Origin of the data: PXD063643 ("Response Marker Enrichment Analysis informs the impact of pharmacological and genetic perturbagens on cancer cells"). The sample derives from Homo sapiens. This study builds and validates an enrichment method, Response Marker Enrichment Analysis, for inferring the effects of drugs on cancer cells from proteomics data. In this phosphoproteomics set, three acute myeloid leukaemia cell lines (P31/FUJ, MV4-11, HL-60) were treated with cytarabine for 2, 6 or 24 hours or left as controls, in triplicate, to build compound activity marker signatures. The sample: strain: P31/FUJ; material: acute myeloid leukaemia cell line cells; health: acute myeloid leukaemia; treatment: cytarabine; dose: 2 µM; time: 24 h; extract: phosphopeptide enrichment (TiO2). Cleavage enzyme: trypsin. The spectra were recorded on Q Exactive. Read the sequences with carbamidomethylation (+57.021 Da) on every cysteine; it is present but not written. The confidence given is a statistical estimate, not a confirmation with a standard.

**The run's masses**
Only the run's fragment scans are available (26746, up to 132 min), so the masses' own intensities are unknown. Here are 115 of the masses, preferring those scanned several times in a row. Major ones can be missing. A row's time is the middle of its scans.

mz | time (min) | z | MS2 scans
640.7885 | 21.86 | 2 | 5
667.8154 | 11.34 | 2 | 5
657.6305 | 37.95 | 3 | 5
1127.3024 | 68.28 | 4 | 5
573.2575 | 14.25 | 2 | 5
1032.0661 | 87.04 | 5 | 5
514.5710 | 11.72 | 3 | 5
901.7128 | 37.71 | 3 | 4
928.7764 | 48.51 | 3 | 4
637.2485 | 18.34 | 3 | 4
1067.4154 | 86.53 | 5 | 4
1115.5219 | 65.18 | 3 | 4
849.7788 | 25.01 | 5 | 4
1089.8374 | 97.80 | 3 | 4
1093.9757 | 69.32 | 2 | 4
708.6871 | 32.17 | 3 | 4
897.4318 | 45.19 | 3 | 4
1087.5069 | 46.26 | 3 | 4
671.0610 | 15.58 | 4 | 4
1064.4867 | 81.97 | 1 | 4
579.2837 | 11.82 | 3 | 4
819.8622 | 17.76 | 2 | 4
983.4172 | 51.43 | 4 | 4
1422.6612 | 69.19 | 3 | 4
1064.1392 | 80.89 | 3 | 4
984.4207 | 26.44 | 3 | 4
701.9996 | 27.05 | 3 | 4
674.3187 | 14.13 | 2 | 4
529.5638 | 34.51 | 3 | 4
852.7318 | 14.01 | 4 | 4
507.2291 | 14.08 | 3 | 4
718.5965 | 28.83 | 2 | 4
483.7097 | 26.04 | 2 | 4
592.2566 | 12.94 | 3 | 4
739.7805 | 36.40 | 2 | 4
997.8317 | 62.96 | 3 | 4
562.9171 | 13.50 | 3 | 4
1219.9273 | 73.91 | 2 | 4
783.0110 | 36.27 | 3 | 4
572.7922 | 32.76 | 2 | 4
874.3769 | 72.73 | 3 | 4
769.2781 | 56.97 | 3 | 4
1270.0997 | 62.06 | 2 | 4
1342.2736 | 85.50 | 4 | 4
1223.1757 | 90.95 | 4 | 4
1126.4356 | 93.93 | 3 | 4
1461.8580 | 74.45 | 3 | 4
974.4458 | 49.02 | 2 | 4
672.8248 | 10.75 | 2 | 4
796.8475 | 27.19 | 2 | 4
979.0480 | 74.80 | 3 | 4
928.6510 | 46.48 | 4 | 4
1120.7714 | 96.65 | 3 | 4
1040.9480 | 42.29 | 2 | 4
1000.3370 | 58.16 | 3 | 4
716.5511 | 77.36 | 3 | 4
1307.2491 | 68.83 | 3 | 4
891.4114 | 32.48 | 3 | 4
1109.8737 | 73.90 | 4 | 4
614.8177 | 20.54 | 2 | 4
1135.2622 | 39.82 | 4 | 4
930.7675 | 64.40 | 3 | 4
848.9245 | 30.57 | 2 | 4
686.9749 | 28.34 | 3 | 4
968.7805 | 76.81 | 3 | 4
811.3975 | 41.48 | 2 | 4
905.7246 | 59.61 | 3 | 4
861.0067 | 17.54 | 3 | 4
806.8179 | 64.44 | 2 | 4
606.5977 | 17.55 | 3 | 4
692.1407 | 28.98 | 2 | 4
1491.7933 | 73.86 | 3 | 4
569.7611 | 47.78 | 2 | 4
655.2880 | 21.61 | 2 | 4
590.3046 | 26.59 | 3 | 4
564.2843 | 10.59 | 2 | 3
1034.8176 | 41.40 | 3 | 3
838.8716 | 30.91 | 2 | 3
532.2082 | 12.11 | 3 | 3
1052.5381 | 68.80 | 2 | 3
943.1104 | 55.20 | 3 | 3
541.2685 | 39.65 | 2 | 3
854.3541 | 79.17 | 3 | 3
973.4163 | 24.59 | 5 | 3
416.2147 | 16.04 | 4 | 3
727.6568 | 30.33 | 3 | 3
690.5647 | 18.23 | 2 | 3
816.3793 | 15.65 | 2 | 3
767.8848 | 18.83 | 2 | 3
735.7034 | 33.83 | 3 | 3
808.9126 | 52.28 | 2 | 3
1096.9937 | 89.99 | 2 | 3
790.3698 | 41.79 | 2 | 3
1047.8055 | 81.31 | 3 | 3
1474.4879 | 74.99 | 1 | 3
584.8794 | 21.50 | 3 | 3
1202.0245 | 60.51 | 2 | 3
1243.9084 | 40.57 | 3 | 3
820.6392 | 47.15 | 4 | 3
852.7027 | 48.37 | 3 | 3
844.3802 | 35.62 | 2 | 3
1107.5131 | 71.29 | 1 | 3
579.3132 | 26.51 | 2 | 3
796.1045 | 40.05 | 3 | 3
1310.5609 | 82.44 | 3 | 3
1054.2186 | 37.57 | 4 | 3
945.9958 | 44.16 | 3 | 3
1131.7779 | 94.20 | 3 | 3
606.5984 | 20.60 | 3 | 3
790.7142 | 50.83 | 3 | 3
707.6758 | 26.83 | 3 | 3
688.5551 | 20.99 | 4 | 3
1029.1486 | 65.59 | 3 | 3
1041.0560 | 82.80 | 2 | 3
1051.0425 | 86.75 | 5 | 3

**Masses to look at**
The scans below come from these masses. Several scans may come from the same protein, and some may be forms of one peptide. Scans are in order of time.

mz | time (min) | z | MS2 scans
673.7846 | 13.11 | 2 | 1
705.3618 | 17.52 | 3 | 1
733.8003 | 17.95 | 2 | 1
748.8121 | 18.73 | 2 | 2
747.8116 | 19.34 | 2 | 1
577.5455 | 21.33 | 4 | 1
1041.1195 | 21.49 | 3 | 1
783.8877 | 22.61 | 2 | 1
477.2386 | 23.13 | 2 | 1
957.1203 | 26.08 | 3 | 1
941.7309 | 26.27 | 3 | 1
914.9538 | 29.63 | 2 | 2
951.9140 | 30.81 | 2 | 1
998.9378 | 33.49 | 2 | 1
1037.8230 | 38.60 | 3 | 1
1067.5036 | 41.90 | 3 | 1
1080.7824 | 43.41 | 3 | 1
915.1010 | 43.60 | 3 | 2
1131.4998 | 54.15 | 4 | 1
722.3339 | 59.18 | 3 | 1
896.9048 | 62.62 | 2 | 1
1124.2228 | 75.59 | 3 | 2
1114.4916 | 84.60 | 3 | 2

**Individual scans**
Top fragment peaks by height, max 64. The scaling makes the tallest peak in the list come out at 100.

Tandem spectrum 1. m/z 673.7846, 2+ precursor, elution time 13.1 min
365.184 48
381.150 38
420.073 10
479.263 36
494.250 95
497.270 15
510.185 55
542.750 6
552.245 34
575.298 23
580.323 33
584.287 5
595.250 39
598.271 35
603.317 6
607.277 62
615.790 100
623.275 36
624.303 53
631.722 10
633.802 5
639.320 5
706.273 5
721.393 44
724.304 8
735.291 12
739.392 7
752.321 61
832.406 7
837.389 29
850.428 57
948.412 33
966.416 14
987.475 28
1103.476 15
Top candidate: NEHELEPSS[+79.9663]PK
Confidence: 0.70
Alternatives: NEHELEPS[+79.9663]SPK [0.30]
Localization is not certain.
From: PHD finger protein 6 (PHF6, Q8IWS0)
Fragment annotation (best match): 381.15 (b3), 497.27 (y5-98), 510.19 (b4), 552.25 (y9^2+), 595.25 (y5), 623.28 (b5), 706.27 (y6-18), 724.30 (y6), 735.29 (b6-17), 739.39 (y7-98), 752.32 (b6), 837.39 (y7), 948.41 (y8-18), 966.42 (y8), 1103.48 (y9)

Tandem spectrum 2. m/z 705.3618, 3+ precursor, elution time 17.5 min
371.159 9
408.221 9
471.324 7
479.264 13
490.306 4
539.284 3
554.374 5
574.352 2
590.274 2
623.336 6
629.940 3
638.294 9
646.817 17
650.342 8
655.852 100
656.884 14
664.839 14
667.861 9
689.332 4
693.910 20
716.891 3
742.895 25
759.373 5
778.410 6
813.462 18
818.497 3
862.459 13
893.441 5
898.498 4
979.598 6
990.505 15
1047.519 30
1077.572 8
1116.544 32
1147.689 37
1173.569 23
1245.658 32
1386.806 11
Top candidate: unidentified

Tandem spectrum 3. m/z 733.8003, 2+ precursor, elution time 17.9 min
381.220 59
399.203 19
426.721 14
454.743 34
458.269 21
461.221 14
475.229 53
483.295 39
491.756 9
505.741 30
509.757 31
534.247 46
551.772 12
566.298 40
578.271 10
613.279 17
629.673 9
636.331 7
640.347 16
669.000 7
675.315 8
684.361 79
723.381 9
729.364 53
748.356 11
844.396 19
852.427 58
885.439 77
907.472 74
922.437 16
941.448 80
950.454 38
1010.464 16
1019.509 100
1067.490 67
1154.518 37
Top candidate: [+42.0106]-TASGS[+79.9663]PDYGQPHK
Confidence: 0.99
From: Friend leukemia integration 1 transcription factor (FLI1, Q01543)
Fragment annotation: 381.22 (y3), 505.74 (y9-98^2+), 534.25 (y10-98^2+), 566.30 (y5), 613.28 (y12-98^2+), 729.36 (y6), 844.40 (y7), 941.45 (y8), 1010.46 (y9-98), 1067.49 (y10-98), 1154.52 (y11-98)

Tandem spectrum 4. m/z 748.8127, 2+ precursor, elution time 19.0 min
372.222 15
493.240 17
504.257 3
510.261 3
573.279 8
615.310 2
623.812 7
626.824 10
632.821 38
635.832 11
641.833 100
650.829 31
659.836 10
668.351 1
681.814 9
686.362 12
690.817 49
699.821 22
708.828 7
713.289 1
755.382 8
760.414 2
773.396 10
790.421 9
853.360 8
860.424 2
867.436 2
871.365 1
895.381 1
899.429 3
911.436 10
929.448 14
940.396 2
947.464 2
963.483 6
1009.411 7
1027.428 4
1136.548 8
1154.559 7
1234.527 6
Top candidate: RYPSS[+79.9663]ISSS[+79.9663]PQK
Confidence: 0.90
From: Ubiquitin-associated protein 2-like (UBAP2L, Q14157)
Fragment annotation: 372.22 (y3), 504.26 (b4), 573.28 (b5-98), 615.31 (y6-98), 686.36 (b6-98), 699.82 (prec-98^2+), 713.29 (y6), 773.40 (b7-98), 853.36 (b7-18), 860.42 (b8-98), 871.37 (b7), 895.38 (y8-98), 940.40 (b8-18), 1027.43 (b9-98)

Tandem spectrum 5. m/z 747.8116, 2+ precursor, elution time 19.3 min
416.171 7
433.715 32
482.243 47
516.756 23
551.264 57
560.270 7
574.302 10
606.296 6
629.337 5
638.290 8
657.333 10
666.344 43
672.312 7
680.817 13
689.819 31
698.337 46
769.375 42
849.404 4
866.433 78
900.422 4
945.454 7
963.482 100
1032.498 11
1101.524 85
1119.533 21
Top candidate: NYSS[+79.9663]PPPCHLSR
Confidence: 0.99
From: Transcriptional repressor NF-X1 (NFX1, Q12986)
Fragment annotation: 433.72 (y7^2+), 482.24 (y8^2+), 516.76 (y9-98^2+), 560.27 (y10-98^2+), 672.31 (y5), 769.38 (y6), 849.40 (y7-17), 866.43 (y7), 945.45 (y8-18), 963.48 (y8), 1032.50 (y9-98), 1119.53 (y10-98)

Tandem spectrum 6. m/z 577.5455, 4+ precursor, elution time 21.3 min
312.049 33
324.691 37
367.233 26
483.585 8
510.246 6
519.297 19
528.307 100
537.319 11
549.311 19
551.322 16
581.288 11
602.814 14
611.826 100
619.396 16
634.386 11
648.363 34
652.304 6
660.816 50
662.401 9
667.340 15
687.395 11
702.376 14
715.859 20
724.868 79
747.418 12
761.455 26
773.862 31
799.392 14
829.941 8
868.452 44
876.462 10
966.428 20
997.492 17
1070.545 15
Top candidate: VPKPEPIPEPKEPS[+79.9663]PEKNSK
Confidence: 0.85
From: Serine/arginine repetitive matrix protein 1 (SRRM1, Q8IYB3)
Fragment annotation: 324.69 (b6^2+), 551.32 (b5), 611.83 (y11-98^2+), 648.36 (b6), 652.30 (y11-17^2+), 660.82 (y11^2+), 702.38 (y6), 724.87 (y13-98^2+), 761.46 (b7), 773.86 (y13^2+), 829.94 (y15-98^2+), 868.45 (y8-98), 966.43 (y8), 997.49 (y9-98)

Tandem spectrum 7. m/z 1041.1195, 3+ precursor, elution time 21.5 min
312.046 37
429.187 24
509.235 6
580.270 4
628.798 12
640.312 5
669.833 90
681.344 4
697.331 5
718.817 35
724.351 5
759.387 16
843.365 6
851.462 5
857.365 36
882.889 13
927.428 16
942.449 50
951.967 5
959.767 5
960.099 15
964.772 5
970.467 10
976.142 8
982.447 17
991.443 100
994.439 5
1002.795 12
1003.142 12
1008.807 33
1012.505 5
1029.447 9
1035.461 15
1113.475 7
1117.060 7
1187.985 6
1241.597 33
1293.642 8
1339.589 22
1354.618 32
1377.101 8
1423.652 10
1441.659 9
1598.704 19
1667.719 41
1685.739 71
Top candidate: EDPQARPLEGSSSEDSPPEGQAPPSHS[+79.9663]PR
Confidence: 0.70
Alternatives: EDPQARPLEGSSSEDSPPEGQAPPS[+79.9663]HSPR [0.20]
Localization is not certain.
From: General transcription factor 3C polypeptide 1 (GTF3C1, Q12789)
Fragment annotation (best match): 429.19 (y7^2+), 509.24 (PPEGQ internal), 580.27 (PPEGQA internal), 669.83 (y13-98^2+), 697.33 (b6), 718.82 (y13^2+), 759.39 (y7-98), 843.37 (b16^2+), 857.37 (y7), 882.89 (b17-18^2+), 959.77 (y27^3+), 960.10 (y27^3+ isotope), 994.44 (y20-98^2+), 1035.46 (prec-17^3+), 1113.48 (y10), 1241.60 (y12-98), 1339.59 (y12), 1354.62 (b13), 1598.70 (b15), 1667.72 (b16-18), 1685.74 (b16)

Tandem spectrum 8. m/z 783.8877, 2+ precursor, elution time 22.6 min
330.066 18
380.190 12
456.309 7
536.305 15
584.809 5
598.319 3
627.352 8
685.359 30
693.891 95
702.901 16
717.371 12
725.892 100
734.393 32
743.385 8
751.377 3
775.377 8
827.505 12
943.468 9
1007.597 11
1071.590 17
Top candidate: QSLS[+79.9663]PM[+15.9949]SQRPVLK
Confidence: 0.85
Alternatives: QS[+79.9663]LSPM[+15.9949]SQRPVLK [0.05]
Localization is not certain.
From: Protein diaphanous homolog 3 (DIAPH3, Q9NSV4)
Fragment annotation (best match): 456.31 (y4), 536.31 (y9^2+), 627.35 (y11-98^2+), 775.38 (prec-17^2+), 827.51 (y7), 1007.60 (y9-64), 1071.59 (y9)

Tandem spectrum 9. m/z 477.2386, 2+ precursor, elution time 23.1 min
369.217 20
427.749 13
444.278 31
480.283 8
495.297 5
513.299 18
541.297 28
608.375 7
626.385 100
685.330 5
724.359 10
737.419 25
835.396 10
Top candidate: TQLS[+79.9663]PSIK
Confidence: 0.90
From: Biorientation of chromosomes in cell division protein 1-like 1 (BOD1L1, Q8NFC6)
Fragment annotation: 444.28 (y4), 513.30 (y5-98), 626.39 (y6-98), 724.36 (y6), 835.40 (y7-17)

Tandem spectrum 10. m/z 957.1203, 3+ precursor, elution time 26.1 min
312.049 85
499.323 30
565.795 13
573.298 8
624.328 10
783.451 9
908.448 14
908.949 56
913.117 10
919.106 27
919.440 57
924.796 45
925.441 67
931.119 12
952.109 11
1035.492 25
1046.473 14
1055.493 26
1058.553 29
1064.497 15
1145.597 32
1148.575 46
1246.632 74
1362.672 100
Top candidate: KVTGTEGSSSTLVDYTSTSSTGGS[+79.9663]PVRK
Confidence: 0.60
Alternatives: KVTGTEGSSSTLVDYTSTSST[+79.9663]GGSPVRK [0.10]; KVTGTEGSSSTLVDYTSTSS[+79.9663]TGGSPVRK [0.10]
Localization is not certain.
From: E3 ubiquitin-protein ligase RBBP6 (RBBP6, Q7Z6E9), if the peptide is right
Fragment annotation (best match): 573.30 (y12-98^2+), 624.33 (b13^2+), 783.45 (y8-98), 1035.49 (b11), 1046.47 (y20-18^2+), 1055.49 (y10), 1058.55 (y11-98), 1145.60 (y12-98), 1148.58 (b12), 1246.63 (y13-98), 1362.67 (b14)

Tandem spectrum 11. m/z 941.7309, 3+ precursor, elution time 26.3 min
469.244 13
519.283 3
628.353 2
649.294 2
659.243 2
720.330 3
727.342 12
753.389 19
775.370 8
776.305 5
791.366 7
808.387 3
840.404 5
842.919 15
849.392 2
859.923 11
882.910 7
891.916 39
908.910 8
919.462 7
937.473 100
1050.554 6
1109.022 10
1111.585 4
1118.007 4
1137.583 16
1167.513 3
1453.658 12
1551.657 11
Top candidate: GECSGPATVNNSS[+79.9663]DTESIPSPHTEAAK
Confidence: 0.20
Alternatives: GECSGPATVNNS[+79.9663]SDTESIPSPHTEAAK [0.20]; GECSGPAT[+79.9663]VNNSSDTESIPSPHTEAAK [0.10]; GECSGPATVNNSSDT[+79.9663]ESIPSPHTEAAK [0.05]
Localization is not certain.
From: Nuclear receptor corepressor 2 (NCOR2, Q9Y618), if the peptide is right
Fragment annotation (best match): 469.24 (y9^2+), 519.28 (y5), 649.29 (PSPHTE internal), 659.24 (b7), 753.39 (y7), 919.46 (y9-18), 937.47 (y9), 1050.55 (y10), 1137.58 (y11)

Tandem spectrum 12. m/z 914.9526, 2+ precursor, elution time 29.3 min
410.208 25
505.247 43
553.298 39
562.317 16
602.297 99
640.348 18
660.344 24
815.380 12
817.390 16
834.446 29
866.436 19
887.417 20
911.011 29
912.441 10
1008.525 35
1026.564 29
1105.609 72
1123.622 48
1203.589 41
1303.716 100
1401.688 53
Top candidate: SAPTAPTPPPPPPPAT[+79.9663]PR
Confidence: 0.90
From: Zinc finger MYM-type protein 3 (ZMYM3, Q14202)
Fragment annotation: 505.25 (y9^2+), 602.30 (y11^2+), 815.38 (y7), 1105.61 (y11-98), 1203.59 (y11), 1303.72 (y13-98), 1401.69 (y13)

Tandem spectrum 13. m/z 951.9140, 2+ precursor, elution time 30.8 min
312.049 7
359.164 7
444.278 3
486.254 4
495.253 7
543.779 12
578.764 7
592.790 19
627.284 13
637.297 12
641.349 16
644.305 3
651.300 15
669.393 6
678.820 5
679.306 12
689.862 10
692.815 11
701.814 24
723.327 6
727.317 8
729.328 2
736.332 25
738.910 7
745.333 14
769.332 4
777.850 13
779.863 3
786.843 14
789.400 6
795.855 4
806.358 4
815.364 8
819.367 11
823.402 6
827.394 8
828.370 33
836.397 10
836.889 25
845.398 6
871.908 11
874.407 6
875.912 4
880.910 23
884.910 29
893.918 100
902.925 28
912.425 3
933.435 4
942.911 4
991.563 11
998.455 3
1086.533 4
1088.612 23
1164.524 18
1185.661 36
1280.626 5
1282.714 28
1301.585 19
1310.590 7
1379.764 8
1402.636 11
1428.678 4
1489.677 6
Top candidate: DSRPSFVGSSSGHTSTT[+79.9663]L
Confidence: 0.60
Alternatives: DSRPSFVGSSSGHTST[+79.9663]TL [0.20]; DSRPSFVGSSSGHTS[+79.9663]TTL [0.15]
Localization is not certain.
From: C-X-C chemokine receptor type 2 (CXCR2, P25025)
Fragment annotation (best match): 359.16 (b3), 651.30 (b13^2+), 692.82 (b14-18^2+), 701.81 (b14^2+), 736.33 (b15-18^2+), 745.33 (b15^2+), 786.84 (b16-18^2+), 789.40 (b7), 795.86 (b16^2+), 845.40 (y17-98^2+), 902.93 (prec-98^2+), 933.44 (b9), 942.91 (prec-18^2+), 1164.52 (b12), 1301.59 (b13), 1402.64 (b14), 1489.68 (b15)

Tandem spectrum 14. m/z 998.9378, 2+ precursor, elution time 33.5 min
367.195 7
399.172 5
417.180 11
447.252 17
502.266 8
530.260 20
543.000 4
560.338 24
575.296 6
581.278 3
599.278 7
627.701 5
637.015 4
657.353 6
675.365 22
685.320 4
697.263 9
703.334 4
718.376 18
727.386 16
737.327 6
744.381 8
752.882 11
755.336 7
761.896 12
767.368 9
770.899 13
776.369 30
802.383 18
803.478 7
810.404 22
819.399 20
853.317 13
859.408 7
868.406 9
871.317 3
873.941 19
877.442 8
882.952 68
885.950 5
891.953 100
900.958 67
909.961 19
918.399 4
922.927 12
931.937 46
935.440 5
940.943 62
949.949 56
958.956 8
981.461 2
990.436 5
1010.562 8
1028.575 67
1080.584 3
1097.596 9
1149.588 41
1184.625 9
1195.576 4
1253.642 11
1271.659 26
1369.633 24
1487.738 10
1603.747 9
Top candidate: YPSS[+79.9663]ISSS[+79.9663]PQKDLTQAK
Confidence: 0.85
Alternatives: YPS[+79.9663]SISSS[+79.9663]PQKDLTQAK [0.10]
Localization is not certain.
From: Ubiquitin-associated protein 2-like (UBAP2L, Q14157)
Fragment annotation (best match): 417.18 (b4-98), 447.25 (y4), 530.26 (b5-98), 560.34 (y5), 657.35 (y6-18), 675.37 (y6), 685.32 (y12^2+), 697.26 (b6-18), 776.37 (y14-98^2+), 871.32 (b8-98), 949.95 (prec-98^2+), 1010.56 (y9-18), 1028.58 (y9), 1097.60 (y10-98), 1184.63 (y11-98), 1195.58 (y10), 1271.66 (y12-98), 1369.63 (y12)

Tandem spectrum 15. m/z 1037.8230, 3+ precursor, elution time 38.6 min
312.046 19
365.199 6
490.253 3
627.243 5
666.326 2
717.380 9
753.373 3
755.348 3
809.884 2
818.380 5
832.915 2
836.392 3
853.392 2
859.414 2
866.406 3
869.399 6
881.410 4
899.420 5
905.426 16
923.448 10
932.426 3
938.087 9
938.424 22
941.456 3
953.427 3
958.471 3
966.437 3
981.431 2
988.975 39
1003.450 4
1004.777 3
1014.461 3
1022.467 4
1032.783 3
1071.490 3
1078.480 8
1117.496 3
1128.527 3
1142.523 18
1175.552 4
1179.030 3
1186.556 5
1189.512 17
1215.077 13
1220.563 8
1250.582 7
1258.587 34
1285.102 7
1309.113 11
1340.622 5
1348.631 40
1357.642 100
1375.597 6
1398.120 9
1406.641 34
Top candidate: VTVPTSGNTIES[+79.9663]PLHENISNSTSFKDEK
Confidence: 0.80
Alternatives: VTVPTSGNT[+79.9663]IESPLHENISNSTSFKDEK [0.05]
Localization is not certain.
From: Angiogenic factor with G patch and FHA domains 1 (AGGF1, Q8N302)
Fragment annotation (best match): 753.37 (y6), 818.38 (y14^2+), 866.41 (y15-17^2+), 923.45 (y16^2+), 938.09 (y25^3+), 938.42 (y25^3+ isotope), 941.46 (y8), 1022.47 (y18-98^2+), 1142.52 (y10), 1186.56 (y21-98^2+), 1215.08 (y22-98^2+), 1258.59 (y23-98^2+), 1309.11 (y24-98^2+), 1357.64 (y25-98^2+), 1398.12 (y25-17^2+), 1406.64 (y25^2+)

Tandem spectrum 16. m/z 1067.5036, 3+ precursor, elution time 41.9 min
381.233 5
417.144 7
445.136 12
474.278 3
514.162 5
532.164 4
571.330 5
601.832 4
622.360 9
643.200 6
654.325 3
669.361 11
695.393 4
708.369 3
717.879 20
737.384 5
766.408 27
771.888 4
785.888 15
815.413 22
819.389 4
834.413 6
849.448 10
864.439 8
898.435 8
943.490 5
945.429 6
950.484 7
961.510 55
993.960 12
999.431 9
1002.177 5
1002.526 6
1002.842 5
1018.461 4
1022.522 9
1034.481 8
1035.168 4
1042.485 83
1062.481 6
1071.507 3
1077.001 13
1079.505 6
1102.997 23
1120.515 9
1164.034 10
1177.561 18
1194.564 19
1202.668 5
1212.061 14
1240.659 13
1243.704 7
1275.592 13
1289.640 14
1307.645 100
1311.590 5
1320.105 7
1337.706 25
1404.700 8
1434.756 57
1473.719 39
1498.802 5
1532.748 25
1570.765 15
Top candidate: VKEVHDELEDLPS[+79.9663]PPPPLS[+79.9663]PPPTTSPHK
Confidence: 0.90
From: Gephyrin (GPHN, Q9NQX3)
Fragment annotation: 654.33 (b11^2+), 669.36 (y13-98^2+), 708.37 (b6), 766.41 (y15-98^2+), 785.89 (b14-98^2+), 815.41 (y15^2+), 819.39 (b7-18), 834.41 (b15-98^2+), 898.44 (y17-98^2+), 943.49 (y9-18), 950.48 (b8), 961.51 (y9), 1034.48 (y27^3+), 1071.51 (b19-98^2+), 1194.56 (b10), 1240.66 (y12-98), 1289.64 (b11-18), 1307.65 (b11), 1337.71 (y13-98), 1404.70 (b12), 1434.76 (y14-98), 1473.72 (b13-98), 1532.75 (y14), 1570.77 (b14-98)

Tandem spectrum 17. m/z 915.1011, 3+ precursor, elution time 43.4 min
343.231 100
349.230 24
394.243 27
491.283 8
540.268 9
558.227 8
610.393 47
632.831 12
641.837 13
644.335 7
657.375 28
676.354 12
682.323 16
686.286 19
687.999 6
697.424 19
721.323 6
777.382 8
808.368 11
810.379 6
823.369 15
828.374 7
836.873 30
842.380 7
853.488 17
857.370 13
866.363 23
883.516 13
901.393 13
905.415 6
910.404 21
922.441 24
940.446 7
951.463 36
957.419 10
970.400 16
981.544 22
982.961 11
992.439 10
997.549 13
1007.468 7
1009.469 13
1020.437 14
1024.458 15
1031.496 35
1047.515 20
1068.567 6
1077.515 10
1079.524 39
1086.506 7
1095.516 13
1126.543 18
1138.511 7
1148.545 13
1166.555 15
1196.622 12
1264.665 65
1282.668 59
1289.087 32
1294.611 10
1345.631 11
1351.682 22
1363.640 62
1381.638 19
Top candidate: KPPAPPS[+79.9663]PVQSQS[+79.9663]PSTNWSPAVPVK
Confidence: 0.85
Alternatives: KPPAPPS[+79.9663]PVQSQSPST[+79.9663]NWSPAVPVK [0.05]
Localization is not certain.
From: Serine/arginine repetitive matrix protein 1 (SRRM1, Q8IYB3)
Fragment annotation (best match): 343.23 (y3), 394.24 (b4), 491.28 (b10-98^2+), 540.27 (b10^2+), 558.23 (PPS[+79.9663]PV internal), 610.39 (y6), 632.83 (y12-18^2+), 641.84 (y12^2+), 657.38 (b7-98), 676.35 (y13-98^2+), 682.32 (b13-98^2+), 686.29 (PPS[+79.9663]PVQ internal), 697.42 (y7), 823.37 (b15^2+), 853.49 (b9-98), 883.52 (y8), 951.46 (b9), 981.54 (b10-98), 997.55 (y9), 1068.57 (b11-98), 1079.52 (b10), 1126.54 (y21-98^2+), 1148.55 (b11-18), 1166.56 (b11), 1196.62 (b12-98), 1264.67 (y12-18), 1282.67 (y12), 1294.61 (b12), 1351.68 (y13-98), 1363.64 (b13-98)

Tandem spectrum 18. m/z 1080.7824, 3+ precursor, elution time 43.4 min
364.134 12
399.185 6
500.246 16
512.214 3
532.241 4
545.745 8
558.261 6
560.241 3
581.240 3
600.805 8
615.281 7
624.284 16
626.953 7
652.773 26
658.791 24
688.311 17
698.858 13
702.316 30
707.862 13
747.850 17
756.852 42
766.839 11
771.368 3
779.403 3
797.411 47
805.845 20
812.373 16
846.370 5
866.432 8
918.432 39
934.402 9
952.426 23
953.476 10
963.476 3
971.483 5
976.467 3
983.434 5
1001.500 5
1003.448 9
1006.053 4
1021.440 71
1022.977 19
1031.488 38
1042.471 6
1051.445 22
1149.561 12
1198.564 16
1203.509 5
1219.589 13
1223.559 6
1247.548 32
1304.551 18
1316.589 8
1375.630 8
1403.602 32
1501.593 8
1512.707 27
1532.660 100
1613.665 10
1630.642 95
Top candidate: SLGYHGSSYS[+79.9663]PEGVEPVS[+79.9663]PVSS[+79.9663]PSLTHDK
Confidence: 0.95
From: Nuclear receptor corepressor 2 (NCOR2, Q9Y618)
Fragment annotation: 500.25 (y4), 558.26 (b5), 560.24 (PVS[+79.9663]PV internal), 615.28 (b6), 624.28 (y11^2+), 652.77 (b13-98^2+), 658.79 (y12-98^2+), 702.32 (b7), 756.85 (y14-98^2+), 766.84 (b15-98^2+), 779.40 (y7-18), 797.41 (y7), 805.85 (y14^2+), 866.43 (y8-98), 934.40 (b9-18), 952.43 (b9), 953.48 (y9-98), 1021.44 (b10-98), 1051.45 (y9), 1247.55 (y11), 1304.55 (b13-98), 1316.59 (y12-98), 1403.60 (b14-98), 1501.59 (b14), 1512.71 (y14-98), 1532.66 (b15-98), 1630.64 (b15)

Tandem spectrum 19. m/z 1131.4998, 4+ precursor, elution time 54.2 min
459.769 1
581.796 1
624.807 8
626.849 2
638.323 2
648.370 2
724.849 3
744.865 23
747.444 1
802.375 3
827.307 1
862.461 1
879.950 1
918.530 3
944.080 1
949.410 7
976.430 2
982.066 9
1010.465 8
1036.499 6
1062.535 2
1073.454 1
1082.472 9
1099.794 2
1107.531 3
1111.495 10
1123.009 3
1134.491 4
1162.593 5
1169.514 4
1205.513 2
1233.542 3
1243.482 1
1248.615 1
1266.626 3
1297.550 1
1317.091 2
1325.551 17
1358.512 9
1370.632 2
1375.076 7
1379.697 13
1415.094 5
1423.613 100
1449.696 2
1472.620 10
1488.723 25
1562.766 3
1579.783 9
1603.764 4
Top candidate: AEPPKPEVVDSTESIPVS[+79.9663]DEDSDAMVDDPNDEDFVPFRPR
Confidence: 0.85
From: Zinc finger MYM-type protein 3 (ZMYM3, Q14202)
Fragment annotation: 459.77 (y7^2+), 581.80 (y9^2+), 648.37 (PPKPEV internal), 724.85 (b14-18^2+), 744.87 (y12^2+), 802.38 (y13^2+), 879.95 (b17-17^2+), 918.53 (y7), 982.07 (y25^3+), 1010.47 (y17^2+), 1062.54 (b10), 1111.50 (y19^2+), 1162.59 (y9), 1233.54 (y21^2+), 1325.55 (y23-98^2+), 1375.08 (y24-98^2+), 1415.09 (y24-18^2+), 1423.61 (y25-98^2+), 1449.70 (b14-17), 1472.62 (y25^2+), 1488.72 (y12), 1562.77 (b15-17), 1579.78 (b15), 1603.76 (y13)

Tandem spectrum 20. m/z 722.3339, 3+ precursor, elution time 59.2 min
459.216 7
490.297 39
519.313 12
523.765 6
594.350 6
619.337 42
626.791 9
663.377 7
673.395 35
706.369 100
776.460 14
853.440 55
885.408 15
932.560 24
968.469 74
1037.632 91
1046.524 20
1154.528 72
Top candidate: IEIESFYEGEDFSETLTR
Confidence: 0.90
From: Endoplasmic reticulum chaperone BiP (HSPA5, P11021)
Fragment annotation: 490.30 (y4), 619.34 (y5), 706.37 (y6), 853.44 (y7), 968.47 (y8), 1154.53 (y10)

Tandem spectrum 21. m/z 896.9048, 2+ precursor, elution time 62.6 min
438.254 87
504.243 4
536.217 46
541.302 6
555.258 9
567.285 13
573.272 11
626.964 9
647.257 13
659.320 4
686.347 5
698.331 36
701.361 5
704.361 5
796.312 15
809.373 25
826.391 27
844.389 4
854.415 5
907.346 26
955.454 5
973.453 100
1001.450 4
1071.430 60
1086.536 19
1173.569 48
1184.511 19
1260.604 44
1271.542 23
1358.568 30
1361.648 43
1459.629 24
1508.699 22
Top candidate: SVFTSSLFQMEPS[+79.9663]PR
Confidence: 0.99
From: Rho GTPase-activating protein 31 (ARHGAP31, Q2M1Z3)
Fragment annotation: 438.25 (y4-98), 504.24 (b5-18), 536.22 (y4), 567.29 (y5-98), 647.26 (y5-18), 698.33 (y6-98), 704.36 (b7-18), 796.31 (y6), 826.39 (y7-98), 844.39 (y14-18^2+), 907.35 (y7-17), 973.45 (y8-98), 1071.43 (y8), 1086.54 (y9-98), 1173.57 (y10-98), 1184.51 (y9), 1260.60 (y11-98), 1271.54 (y10), 1358.57 (y11), 1361.65 (y12-98), 1459.63 (y12), 1508.70 (y13-98)

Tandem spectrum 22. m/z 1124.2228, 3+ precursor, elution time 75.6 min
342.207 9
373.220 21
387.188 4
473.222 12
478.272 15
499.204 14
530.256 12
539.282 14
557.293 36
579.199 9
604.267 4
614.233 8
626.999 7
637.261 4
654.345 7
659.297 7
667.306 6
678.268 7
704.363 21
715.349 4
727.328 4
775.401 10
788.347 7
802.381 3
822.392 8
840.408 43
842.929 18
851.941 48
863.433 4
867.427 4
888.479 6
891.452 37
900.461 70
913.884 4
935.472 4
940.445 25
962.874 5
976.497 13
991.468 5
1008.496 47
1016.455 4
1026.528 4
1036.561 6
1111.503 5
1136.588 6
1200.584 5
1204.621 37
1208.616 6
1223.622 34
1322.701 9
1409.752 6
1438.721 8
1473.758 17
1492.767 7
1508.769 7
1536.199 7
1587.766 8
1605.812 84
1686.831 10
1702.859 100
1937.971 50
Top candidate: ILDPNTGEPAPVLSS[+79.9663]PPPADVSTFLAFPSPEK
Confidence: 0.50
Alternatives: ILDPNTGEPAPVLS[+79.9663]SPPPADVSTFLAFPSPEK [0.45]
Localization is not certain.
From: Ran GTPase-activating protein 1 (RANGAP1, P46060)
Fragment annotation (best match): 342.21 (b3), 539.28 (y5-18), 557.29 (y5), 654.35 (b6), 704.36 (y6), 775.40 (y7), 822.39 (b8-18), 840.41 (b8), 842.93 (y16-18^2+), 851.94 (y16^2+), 888.48 (y8), 891.45 (y17-18^2+), 900.46 (y17^2+), 991.47 (b10-17), 1008.50 (b10), 1136.59 (y10), 1204.62 (b12), 1208.62 (y23-18^2+), 1223.62 (y11), 1322.70 (y12), 1473.76 (b15-98), 1508.77 (y14), 1605.81 (y15), 1702.86 (y16)

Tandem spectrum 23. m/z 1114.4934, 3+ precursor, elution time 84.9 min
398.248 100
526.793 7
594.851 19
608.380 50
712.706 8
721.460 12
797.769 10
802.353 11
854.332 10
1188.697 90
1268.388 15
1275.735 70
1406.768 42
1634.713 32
Top candidate: LDS[+79.9663]ETESDHDDAFLS[+79.9663]IMSPEIQLPLPPGK
Confidence: 0.10
Alternatives: LDSETES[+79.9663]DHDDAFLS[+79.9663]IMSPEIQLPLPPGK [0.10]; LDS[+79.9663]ETES[+79.9663]DHDDAFLSIMSPEIQLPLPPGK [0.10]; LDSET[+79.9663]ESDHDDAFLS[+79.9663]IMSPEIQLPLPPGK [0.05]
Localization is not certain.
From: Protein capicua homolog (CIC, Q96RK0), if the peptide is right
Fragment annotation (best match): 398.25 (y4), 594.85 (y11^2+), 608.38 (y6), 721.46 (y7), 1188.70 (y11), 1275.74 (y12), 1406.77 (y13)

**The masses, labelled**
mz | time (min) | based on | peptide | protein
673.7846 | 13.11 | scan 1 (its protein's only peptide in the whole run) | NEHELEPSS[+79.9663]PK (site uncertain) | PHF6 (rests on one peptide)
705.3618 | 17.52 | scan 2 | no label | -
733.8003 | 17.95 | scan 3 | [+42.0106]-TASGS[+79.9663]PDYGQPHK | FLI1
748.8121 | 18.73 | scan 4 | RYPSS[+79.9663]ISSS[+79.9663]PQK | UBAP2L
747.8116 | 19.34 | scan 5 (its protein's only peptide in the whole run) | NYSS[+79.9663]PPPCHLSR | NFX1 (rests on one peptide)
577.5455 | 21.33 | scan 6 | VPKPEPIPEPKEPS[+79.9663]PEKNSK | SRRM1
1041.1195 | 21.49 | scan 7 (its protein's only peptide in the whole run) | EDPQARPLEGSSSEDSPPEGQAPPSHS[+79.9663]PR (site uncertain) | GTF3C1 (rests on one peptide)
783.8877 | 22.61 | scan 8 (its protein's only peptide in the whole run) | QSLS[+79.9663]PM[+15.9949]SQRPVLK (site uncertain) | DIAPH3 (rests on one peptide)
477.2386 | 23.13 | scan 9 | TQLS[+79.9663]PSIK | BOD1L1
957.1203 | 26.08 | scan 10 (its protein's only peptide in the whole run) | KVTGTEGSSSTLVDYTSTSSTGGS[+79.9663]PVRK (uncertain) | RBBP6, if the peptide is right (rests on one peptide)
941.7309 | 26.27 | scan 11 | GECSGPATVNNSS[+79.9663]DTESIPSPHTEAAK (only a guess) | NCOR2, if the peptide is right
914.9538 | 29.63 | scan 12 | SAPTAPTPPPPPPPAT[+79.9663]PR | ZMYM3
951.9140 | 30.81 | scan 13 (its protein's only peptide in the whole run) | DSRPSFVGSSSGHTSTT[+79.9663]L (site uncertain) | CXCR2 (rests on one peptide)
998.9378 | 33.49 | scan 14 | YPSS[+79.9663]ISSS[+79.9663]PQKDLTQAK (site uncertain) | UBAP2L
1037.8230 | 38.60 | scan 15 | VTVPTSGNTIES[+79.9663]PLHENISNSTSFKDEK (site uncertain) | AGGF1
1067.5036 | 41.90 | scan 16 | VKEVHDELEDLPS[+79.9663]PPPPLS[+79.9663]PPPTTSPHK | GPHN
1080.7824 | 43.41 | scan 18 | SLGYHGSSYS[+79.9663]PEGVEPVS[+79.9663]PVSS[+79.9663]PSLTHDK | NCOR2
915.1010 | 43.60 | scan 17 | KPPAPPS[+79.9663]PVQSQS[+79.9663]PSTNWSPAVPVK (site uncertain) | SRRM1
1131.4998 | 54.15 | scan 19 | AEPPKPEVVDSTESIPVS[+79.9663]DEDSDAMVDDPNDEDFVPFRPR | ZMYM3
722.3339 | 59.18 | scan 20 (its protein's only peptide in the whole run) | IEIESFYEGEDFSETLTR | HSPA5 (rests on one peptide)
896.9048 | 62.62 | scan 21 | SVFTSSLFQMEPS[+79.9663]PR | ARHGAP31
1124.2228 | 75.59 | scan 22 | ILDPNTGEPAPVLSS[+79.9663]PPPADVSTFLAFPSPEK (site uncertain) | RANGAP1
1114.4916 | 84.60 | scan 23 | LDS[+79.9663]ETESDHDDAFLS[+79.9663]IMSPEIQLPLPPGK (only a guess) | CIC, if the peptide is right

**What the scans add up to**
- Scans 4 and 14: 2 peptides of Ubiquitin-associated protein 2-like (UBAP2L, Q14157). These scans cover residues 601-618 of its 1087 residues.
- Scans 6 and 17: 2 peptides of Serine/arginine repetitive matrix protein 1 (SRRM1, Q8IYB3). These scans cover residues 247-266 and 763-787 of its 904 residues.
- Scans 12 and 19: 2 peptides of Zinc finger MYM-type protein 3 (ZMYM3, Q14202). These scans cover residues 246-285 and 811-828 of its 1370 residues.